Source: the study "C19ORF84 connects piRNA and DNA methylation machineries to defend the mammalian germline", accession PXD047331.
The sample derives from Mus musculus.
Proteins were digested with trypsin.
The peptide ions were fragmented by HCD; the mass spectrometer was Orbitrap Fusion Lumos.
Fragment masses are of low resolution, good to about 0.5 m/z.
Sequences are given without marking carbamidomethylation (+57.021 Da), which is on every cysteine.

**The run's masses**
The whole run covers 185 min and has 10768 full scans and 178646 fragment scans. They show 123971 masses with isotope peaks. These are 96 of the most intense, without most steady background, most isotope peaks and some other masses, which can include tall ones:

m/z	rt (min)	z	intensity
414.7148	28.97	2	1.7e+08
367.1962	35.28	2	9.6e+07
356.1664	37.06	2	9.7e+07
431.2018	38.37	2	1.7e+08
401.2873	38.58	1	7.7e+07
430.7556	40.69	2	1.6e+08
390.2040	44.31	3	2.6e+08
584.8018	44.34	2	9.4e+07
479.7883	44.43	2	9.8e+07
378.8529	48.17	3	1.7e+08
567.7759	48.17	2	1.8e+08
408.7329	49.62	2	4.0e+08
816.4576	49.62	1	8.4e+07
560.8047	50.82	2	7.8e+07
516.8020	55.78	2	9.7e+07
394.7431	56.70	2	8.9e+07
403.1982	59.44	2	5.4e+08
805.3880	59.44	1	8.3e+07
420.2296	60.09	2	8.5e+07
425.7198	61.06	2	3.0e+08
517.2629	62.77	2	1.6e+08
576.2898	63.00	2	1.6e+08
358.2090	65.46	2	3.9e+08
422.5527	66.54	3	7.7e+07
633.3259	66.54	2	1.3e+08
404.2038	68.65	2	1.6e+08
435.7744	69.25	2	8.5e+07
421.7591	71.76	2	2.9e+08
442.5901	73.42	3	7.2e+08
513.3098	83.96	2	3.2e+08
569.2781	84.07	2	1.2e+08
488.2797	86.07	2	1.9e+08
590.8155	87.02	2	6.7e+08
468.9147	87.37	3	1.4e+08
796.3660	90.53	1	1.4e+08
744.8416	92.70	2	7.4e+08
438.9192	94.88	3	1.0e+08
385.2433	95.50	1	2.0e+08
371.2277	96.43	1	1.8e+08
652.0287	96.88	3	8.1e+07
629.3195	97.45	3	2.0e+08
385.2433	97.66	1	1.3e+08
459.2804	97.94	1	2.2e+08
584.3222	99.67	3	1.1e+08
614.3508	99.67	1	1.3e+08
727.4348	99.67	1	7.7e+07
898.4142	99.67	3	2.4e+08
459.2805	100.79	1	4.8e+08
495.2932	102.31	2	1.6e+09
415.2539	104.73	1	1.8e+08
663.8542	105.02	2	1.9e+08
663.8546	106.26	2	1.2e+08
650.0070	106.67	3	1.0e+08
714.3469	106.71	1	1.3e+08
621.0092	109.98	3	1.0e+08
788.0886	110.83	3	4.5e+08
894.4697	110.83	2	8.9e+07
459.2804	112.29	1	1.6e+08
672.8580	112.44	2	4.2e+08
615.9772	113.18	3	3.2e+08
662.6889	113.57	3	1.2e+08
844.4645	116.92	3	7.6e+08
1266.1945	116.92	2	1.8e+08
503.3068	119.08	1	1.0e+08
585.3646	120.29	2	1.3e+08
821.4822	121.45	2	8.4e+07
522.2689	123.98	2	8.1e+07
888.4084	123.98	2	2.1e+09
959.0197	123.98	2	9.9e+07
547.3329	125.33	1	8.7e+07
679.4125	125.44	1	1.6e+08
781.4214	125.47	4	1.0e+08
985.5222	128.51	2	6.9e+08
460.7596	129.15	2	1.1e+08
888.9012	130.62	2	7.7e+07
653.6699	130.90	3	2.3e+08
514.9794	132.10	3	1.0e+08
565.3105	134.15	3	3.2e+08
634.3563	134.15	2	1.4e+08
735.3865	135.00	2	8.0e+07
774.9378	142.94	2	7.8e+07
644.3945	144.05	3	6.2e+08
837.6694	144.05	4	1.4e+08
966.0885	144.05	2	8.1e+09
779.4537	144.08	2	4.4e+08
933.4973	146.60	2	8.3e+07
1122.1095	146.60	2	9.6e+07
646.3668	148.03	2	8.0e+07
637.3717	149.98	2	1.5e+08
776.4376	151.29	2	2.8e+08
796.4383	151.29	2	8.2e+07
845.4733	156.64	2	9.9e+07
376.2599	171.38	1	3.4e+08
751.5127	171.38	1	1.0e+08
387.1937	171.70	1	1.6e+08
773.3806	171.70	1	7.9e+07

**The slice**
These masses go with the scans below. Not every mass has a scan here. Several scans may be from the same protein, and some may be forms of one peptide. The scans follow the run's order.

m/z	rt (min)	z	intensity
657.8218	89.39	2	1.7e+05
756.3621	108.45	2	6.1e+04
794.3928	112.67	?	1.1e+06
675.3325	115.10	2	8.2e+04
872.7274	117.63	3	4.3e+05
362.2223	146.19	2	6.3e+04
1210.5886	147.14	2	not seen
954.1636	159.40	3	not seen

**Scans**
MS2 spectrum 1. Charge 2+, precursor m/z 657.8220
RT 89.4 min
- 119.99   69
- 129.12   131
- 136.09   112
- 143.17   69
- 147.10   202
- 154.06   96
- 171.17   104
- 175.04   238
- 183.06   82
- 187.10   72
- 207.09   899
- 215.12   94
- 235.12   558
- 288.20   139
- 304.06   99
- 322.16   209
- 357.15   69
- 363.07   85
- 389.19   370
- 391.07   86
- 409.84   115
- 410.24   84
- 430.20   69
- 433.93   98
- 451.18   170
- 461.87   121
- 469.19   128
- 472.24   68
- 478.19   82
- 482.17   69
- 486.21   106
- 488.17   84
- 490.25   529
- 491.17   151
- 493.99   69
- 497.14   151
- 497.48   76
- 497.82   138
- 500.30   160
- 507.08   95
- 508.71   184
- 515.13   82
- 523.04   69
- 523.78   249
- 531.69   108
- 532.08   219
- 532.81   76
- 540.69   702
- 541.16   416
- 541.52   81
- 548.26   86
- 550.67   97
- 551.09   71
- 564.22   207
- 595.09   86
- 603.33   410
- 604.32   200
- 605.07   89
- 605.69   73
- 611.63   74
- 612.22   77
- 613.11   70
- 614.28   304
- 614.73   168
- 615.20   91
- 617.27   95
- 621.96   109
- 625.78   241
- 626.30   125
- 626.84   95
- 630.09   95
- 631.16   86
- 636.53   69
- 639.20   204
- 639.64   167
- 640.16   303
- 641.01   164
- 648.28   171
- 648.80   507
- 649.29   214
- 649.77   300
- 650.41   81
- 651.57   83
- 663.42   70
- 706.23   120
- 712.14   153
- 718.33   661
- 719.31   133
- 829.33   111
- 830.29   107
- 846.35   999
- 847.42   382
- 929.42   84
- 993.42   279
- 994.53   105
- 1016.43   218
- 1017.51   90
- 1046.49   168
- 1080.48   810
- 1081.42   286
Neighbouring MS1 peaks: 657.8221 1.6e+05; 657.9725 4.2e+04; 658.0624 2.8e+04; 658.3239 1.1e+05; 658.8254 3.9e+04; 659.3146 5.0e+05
Sequence: SFSM(ox)QDLTTIR (prob. 0.99)
Assignments: y(7) at 846.35; a(2) at 207.09; y(9) at 1080.48; y(9)++ at 540.69; y(6) at 718.33; b(2) at 235.12; y(4) at 490.25; precursor-H2O++ at 648.80; y(5) at 603.33; y(7) iso1 at 847.42; y(3) at 389.19; y(10)++ at 614.28; y(9) iso1 at 1081.42; y(8) at 993.42; y(1) at 175.04; b(3) at 322.16; y(5) iso1 at 604.32; b(4)-H2O at 451.18; b(6) at 712.14; y(4) iso1 at 491.17; y(2) at 288.20; y(6) iso1 at 719.31; b(4) at 469.19; y(8) iso1 at 994.53; b(3)-H2O at 304.06; y(8)++ at 497.48; imm(F) at 119.99; y(4)-H2O at 472.24

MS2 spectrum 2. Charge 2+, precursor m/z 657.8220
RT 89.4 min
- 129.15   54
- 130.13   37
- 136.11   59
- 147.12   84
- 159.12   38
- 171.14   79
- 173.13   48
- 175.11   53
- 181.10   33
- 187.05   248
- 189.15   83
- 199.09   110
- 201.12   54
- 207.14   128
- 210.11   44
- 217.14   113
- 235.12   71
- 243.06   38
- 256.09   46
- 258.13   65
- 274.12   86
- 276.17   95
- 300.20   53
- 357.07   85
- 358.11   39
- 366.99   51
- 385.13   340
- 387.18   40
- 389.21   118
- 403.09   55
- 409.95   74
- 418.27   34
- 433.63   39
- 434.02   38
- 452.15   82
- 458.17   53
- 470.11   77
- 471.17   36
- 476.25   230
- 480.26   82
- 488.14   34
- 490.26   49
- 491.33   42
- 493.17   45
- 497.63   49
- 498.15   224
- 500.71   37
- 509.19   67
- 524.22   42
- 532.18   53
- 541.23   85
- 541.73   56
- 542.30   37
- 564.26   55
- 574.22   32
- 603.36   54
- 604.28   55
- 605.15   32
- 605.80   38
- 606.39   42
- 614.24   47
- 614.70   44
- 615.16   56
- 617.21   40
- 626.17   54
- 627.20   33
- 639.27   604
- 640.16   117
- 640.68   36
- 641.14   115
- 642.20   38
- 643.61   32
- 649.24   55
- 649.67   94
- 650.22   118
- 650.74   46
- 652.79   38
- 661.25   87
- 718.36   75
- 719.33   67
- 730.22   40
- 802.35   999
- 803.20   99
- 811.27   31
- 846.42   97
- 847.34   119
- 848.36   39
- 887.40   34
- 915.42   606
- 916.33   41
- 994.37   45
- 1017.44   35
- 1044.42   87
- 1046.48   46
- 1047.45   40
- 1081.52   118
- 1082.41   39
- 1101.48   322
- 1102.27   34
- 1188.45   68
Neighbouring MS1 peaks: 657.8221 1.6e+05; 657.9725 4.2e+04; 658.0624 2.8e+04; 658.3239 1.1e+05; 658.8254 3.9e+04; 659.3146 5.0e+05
Same precursor as scan 1 and at about the same time. Recurring here: that scan's b(2), y(1), y(3), y(4), y(5), y(6) and y(7).
Sequence: SFSM(ox)QDLTTIR (prob. 0.90)
Assignments: a(2) at 207.14; y(3) at 389.21; b(2)-H2O at 217.14; y(7) at 846.42; precursor-NH3++ at 649.67; y(9)++ at 541.23; y(6) at 718.36; b(2) at 235.12; y(5) at 603.36; y(1) at 175.11; y(4) at 490.26

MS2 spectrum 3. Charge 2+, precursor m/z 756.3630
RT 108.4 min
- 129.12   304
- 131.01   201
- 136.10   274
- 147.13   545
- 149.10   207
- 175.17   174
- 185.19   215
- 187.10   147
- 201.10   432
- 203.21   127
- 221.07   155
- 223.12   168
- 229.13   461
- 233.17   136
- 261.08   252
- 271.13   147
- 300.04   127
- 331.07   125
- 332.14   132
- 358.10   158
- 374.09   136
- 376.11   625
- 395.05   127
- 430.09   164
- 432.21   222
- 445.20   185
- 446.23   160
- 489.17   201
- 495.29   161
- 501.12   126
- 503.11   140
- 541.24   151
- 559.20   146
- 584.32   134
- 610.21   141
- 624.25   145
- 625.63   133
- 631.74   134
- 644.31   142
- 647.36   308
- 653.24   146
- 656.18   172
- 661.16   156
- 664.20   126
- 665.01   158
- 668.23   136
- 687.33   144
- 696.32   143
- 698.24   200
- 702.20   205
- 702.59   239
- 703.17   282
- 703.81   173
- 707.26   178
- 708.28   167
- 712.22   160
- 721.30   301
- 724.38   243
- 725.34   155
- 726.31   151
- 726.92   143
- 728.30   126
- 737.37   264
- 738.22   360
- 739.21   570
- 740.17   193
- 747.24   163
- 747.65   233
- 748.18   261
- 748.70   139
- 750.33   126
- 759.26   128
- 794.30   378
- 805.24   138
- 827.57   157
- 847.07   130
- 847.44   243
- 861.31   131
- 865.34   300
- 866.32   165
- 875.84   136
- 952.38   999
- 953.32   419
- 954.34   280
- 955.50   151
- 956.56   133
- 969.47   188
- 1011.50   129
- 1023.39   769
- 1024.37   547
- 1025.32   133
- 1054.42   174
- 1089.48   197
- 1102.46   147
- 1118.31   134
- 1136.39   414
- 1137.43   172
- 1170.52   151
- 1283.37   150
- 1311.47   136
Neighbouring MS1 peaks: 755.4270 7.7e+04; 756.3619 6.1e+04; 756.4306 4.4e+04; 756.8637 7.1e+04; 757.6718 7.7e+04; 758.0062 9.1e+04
Sequence: DIFLASASCDGTVR (prob. 0.99)
Assignments: y(9) at 952.38; y(10) at 1023.39; b(3) at 376.11; y(10) iso1 at 1024.37; b(2) at 229.13; a(2) at 201.10; y(9) iso1 at 953.32; y(11) at 1136.39; y(7) at 794.30; b(6) at 647.36; y(8) at 865.34; y(4) at 432.21; b(4) at 489.17; y(6) at 707.26; y(1) at 175.17; y(8) iso1 at 866.32; precursor-H2O++ at 747.24; b(3)-H2O at 358.10

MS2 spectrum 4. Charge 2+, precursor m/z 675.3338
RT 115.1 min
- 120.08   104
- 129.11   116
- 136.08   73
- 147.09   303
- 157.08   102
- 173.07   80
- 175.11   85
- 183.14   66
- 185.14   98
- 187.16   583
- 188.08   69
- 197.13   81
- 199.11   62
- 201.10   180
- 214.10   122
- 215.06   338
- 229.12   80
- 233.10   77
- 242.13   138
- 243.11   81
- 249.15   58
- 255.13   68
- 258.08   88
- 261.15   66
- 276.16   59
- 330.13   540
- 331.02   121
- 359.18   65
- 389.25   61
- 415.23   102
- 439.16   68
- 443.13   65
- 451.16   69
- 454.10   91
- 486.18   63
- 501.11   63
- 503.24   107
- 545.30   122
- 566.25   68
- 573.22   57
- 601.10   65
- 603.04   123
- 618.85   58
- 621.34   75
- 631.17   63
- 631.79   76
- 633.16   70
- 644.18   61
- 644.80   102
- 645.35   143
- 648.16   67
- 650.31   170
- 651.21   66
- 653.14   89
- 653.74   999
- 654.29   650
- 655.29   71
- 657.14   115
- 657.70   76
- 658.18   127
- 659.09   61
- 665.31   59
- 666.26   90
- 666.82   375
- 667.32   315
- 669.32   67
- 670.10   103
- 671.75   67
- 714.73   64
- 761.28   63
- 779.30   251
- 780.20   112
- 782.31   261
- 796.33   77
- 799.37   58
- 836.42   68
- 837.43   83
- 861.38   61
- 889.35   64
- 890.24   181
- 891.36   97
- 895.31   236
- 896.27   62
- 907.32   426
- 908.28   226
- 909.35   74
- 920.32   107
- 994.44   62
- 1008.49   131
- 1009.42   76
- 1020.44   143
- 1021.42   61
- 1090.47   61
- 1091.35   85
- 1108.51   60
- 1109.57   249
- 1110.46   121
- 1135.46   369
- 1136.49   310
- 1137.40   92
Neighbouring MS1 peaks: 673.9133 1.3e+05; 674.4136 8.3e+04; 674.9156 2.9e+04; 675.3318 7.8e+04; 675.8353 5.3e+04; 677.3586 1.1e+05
Sequence: DVDIQEFNLEK (prob. 0.99)
Assignments: a(2) at 187.16; b(3) at 330.13; y(7) at 907.32; y(9) at 1135.46; b(2) at 215.06; precursor-NH3++ at 667.32; y(9) iso1 at 1136.49; y(1) at 147.09; y(6) at 779.30; y(7) iso1 at 908.28; y(5) at 650.31; y(8) at 1020.44; y(1)-H2O at 129.11; y(6) iso1 at 780.20; y(4) at 503.24; imm(F) at 120.08; a(4) at 415.23; y(7)++ at 454.10; precursor-H2O++ at 666.26; y(2)-H2O at 258.08; y(5) iso1 at 651.21; b(4) at 443.13; y(7)-H2O at 889.35; y(6)-H2O at 761.28; y(4)-NH3 at 486.18; y(3) at 389.25; y(8) iso1 at 1021.42; y(2) at 276.16

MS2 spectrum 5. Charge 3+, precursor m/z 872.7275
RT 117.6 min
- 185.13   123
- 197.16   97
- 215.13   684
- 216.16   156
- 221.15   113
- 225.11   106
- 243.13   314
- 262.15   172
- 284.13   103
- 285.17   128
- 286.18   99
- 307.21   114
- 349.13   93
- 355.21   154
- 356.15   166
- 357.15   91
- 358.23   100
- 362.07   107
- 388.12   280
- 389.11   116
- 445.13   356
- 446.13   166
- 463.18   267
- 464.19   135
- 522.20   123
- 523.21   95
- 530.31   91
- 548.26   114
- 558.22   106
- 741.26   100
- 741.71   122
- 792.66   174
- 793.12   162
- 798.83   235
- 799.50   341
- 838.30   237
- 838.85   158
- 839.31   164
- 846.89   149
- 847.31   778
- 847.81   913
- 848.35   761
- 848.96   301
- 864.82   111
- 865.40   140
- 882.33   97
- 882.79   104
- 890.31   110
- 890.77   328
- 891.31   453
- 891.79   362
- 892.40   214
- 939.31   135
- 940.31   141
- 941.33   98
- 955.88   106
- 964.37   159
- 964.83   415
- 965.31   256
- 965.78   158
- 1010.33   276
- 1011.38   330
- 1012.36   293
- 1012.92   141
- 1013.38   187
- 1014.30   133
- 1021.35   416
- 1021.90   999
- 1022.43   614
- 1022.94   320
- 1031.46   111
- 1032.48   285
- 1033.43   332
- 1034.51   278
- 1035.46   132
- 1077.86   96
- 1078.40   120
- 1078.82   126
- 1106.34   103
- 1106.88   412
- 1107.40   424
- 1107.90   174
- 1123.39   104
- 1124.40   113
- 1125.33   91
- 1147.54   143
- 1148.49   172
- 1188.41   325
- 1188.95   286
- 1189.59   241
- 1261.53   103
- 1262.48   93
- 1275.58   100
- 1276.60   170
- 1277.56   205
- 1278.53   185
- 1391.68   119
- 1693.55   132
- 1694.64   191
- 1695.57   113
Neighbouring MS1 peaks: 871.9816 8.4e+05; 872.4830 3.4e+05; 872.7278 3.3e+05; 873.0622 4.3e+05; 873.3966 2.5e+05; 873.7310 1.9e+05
Sequence: EIYGINFSPNGYHIATGSGDN(deam)TCK (prob. 0.60); EIYGINFSPN(deam)GYHIATGSGDNTCK (prob. 0.20); none of these (prob. 0.20)
The peaks do not settle the modification site.
Assignments for the first candidate: y(16)++ at 847.31; a(2) at 215.13; b(9) or y(19)++ at 1021.35; b(4)-H2O at 445.13; y(10) at 1011.38; y(17)++ at 890.77; b(2) at 243.13; b(3)-H2O at 388.12; b(4) at 463.18; y(15)++ at 798.83; y(4)++ at 262.15; y(18)++ at 964.37; b(15)++ at 838.85; y(9) at 940.31; y(14)++ at 741.71; y(2) at 307.21; y(11) at 1124.40; b(5)-H2O at 558.22; b(2)-H2O at 225.11; y(12) at 1261.53; y(21)++ or y(11)-H2O at 1106.34; y(9) iso1 at 941.33; y(20)++ at 1077.86; y(12) iso1 at 1262.48; y(11) iso1 at 1125.33

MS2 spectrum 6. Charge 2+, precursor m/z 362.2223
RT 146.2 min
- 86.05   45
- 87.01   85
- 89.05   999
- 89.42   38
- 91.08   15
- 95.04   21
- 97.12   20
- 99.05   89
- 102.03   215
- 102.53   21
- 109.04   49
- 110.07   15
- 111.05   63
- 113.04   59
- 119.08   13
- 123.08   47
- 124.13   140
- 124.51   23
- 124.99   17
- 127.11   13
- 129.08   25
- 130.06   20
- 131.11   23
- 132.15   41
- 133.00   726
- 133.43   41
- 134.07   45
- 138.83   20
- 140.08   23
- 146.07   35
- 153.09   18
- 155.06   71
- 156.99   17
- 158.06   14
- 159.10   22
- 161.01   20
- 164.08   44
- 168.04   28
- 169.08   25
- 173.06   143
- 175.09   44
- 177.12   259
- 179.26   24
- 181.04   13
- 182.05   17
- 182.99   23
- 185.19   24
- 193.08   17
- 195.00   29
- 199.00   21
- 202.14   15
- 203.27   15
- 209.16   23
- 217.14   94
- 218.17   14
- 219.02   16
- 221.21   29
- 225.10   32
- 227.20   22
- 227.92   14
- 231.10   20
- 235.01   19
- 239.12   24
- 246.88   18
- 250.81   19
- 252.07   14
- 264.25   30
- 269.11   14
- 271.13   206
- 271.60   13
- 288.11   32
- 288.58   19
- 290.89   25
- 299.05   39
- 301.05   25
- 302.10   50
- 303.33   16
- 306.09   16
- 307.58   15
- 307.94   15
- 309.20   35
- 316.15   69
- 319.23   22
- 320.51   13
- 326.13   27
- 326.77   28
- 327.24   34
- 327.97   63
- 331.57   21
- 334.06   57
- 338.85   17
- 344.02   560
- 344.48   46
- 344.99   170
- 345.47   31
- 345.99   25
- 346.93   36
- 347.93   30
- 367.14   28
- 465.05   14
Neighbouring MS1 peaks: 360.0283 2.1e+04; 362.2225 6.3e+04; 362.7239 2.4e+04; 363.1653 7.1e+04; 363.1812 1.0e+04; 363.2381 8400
Sequence: no peptide assigned

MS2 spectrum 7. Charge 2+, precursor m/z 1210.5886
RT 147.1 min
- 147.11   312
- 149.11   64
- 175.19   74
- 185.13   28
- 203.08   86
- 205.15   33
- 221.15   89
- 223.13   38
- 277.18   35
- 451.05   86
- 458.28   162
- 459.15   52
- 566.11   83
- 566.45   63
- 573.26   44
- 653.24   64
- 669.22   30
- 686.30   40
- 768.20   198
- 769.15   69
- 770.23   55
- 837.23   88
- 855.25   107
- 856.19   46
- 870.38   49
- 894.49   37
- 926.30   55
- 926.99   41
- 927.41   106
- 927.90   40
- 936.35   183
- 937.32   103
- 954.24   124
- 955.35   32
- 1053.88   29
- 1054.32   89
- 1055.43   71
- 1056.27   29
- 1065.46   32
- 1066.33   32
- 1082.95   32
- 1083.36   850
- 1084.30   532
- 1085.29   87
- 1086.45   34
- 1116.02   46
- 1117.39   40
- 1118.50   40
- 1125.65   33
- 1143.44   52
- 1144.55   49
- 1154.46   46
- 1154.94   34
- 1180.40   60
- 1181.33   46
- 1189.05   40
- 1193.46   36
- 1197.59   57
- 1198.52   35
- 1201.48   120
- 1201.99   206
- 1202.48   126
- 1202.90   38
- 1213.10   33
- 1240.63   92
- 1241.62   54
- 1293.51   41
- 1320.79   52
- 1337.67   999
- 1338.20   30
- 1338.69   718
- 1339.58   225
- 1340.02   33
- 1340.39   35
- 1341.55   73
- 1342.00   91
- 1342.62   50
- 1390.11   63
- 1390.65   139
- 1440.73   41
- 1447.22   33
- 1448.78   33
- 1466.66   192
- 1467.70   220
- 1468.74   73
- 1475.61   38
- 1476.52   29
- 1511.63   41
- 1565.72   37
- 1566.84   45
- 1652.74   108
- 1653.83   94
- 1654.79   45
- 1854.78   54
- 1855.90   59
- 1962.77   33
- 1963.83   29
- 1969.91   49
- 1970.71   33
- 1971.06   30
Sequence: (ac)-AAEHDSDSVEPPGSEALLDAVLR (prob. 0.99)
Assignments: y(13) at 1337.67; b(10) at 1083.36; b(10) iso1 at 1084.30; y(14) iso1 at 1467.70; b(7) at 768.20; y(14) at 1466.66; b(9)-H2O at 936.35; y(4) at 458.28; precursor-NH3++ at 1202.48; b(9) at 954.24; precursor-H2O++ at 1201.48; y(16) at 1652.74; b(8) at 855.25; b(9)-H2O iso1 at 937.32; y(16) iso1 at 1653.83; y(12) at 1240.63; y(20)++ at 1054.32; b(8)-H2O at 837.23; b(4) at 451.05; b(5) at 566.11; y(1) at 175.19; b(7) iso1 at 769.15; b(6) at 653.24; b(11) at 1180.40; a(9) at 926.30; y(12) iso1 at 1241.62; y(4) iso1 at 459.15; y(19) at 1969.91; y(8) at 870.38; b(8) iso1 at 856.19; b(11) iso1 at 1181.33; y(5) at 573.26; y(6) at 686.30; y(15) at 1565.72; y(19) iso1 at 1970.71; y(11)-H2O at 1125.65; y(14)-H2O at 1448.78; b(19) at 1962.77; b(10)-H2O at 1065.46; b(9) iso1 at 955.35; b(19) iso1 at 1963.83; b(2) at 185.13

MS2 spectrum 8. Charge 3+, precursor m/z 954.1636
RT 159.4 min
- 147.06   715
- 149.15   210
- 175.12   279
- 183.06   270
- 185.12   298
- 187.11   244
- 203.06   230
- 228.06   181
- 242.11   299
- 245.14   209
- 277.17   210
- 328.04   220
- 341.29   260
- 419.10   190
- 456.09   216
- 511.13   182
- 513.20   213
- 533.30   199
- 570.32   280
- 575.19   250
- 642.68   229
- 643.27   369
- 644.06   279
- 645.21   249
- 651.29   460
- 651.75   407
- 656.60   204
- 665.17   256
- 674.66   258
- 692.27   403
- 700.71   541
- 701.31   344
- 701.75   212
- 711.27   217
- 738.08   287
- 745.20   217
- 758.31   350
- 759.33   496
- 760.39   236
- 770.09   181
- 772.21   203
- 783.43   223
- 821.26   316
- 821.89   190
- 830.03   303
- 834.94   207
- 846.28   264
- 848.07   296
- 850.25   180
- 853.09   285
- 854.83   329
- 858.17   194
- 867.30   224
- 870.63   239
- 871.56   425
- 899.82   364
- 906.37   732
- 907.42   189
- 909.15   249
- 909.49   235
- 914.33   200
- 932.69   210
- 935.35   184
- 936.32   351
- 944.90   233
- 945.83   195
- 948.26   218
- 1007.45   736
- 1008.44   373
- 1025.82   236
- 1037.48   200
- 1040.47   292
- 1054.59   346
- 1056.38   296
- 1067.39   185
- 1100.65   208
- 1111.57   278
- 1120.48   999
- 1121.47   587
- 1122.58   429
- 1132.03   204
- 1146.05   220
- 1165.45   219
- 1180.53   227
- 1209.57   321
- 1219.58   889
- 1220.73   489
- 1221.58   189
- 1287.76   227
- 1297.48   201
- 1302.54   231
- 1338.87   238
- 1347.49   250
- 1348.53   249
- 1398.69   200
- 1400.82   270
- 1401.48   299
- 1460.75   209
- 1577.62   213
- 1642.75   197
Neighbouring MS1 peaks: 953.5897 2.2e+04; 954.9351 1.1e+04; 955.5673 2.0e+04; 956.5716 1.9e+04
Sequence: AINNEM(ox)AHQLYVLQVLTFNLLEDR (prob. 0.99)
Assignments: y(9) at 1120.48; y(10) at 1219.58; y(8) at 1007.45; y(7) at 906.37; y(9) iso1 at 1121.47; b(12)++ at 700.71; y(6) at 759.33; y(10) iso1 at 1220.73; b(11)++ at 651.29; y(8) iso1 at 1008.44; y(21)+++ at 854.83; b(14)++ at 821.26; b(2) at 185.12; y(1) at 175.12; y(22)++ at 1338.87; y(6) iso1 at 760.39; precursor-H2O+++ at 948.26; b(9)++ at 513.20; y(12) at 1460.75; y(3) at 419.10; y(7) iso1 at 907.42

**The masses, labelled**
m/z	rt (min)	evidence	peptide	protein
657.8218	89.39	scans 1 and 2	SFSM(ox)QDLTTIR	Reep1
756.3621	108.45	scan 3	DIFLASASCDGTVR	Wdhd1
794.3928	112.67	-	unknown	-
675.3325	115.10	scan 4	DVDIQEFNLEK	Fsaf1
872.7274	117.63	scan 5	EIYGINFSPNGYHIATGSGDN(deam)TCK (uncertain)	Prpf4, if the peptide is right
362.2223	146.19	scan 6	unknown	-
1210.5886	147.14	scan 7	(ac)-AAEHDSDSVEPPGSEALLDAVLR	Fsaf1
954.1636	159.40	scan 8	AINNEM(ox)AHQLYVLQVLTFNLLEDR	Elmo1

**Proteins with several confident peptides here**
- Scans 4 and 7: 2 peptides of 40S small subunit processome assembly factor 1 (Fsaf1, Q8CIL4). These scans cover residues 2-24 and 147-157 of its 281 residues.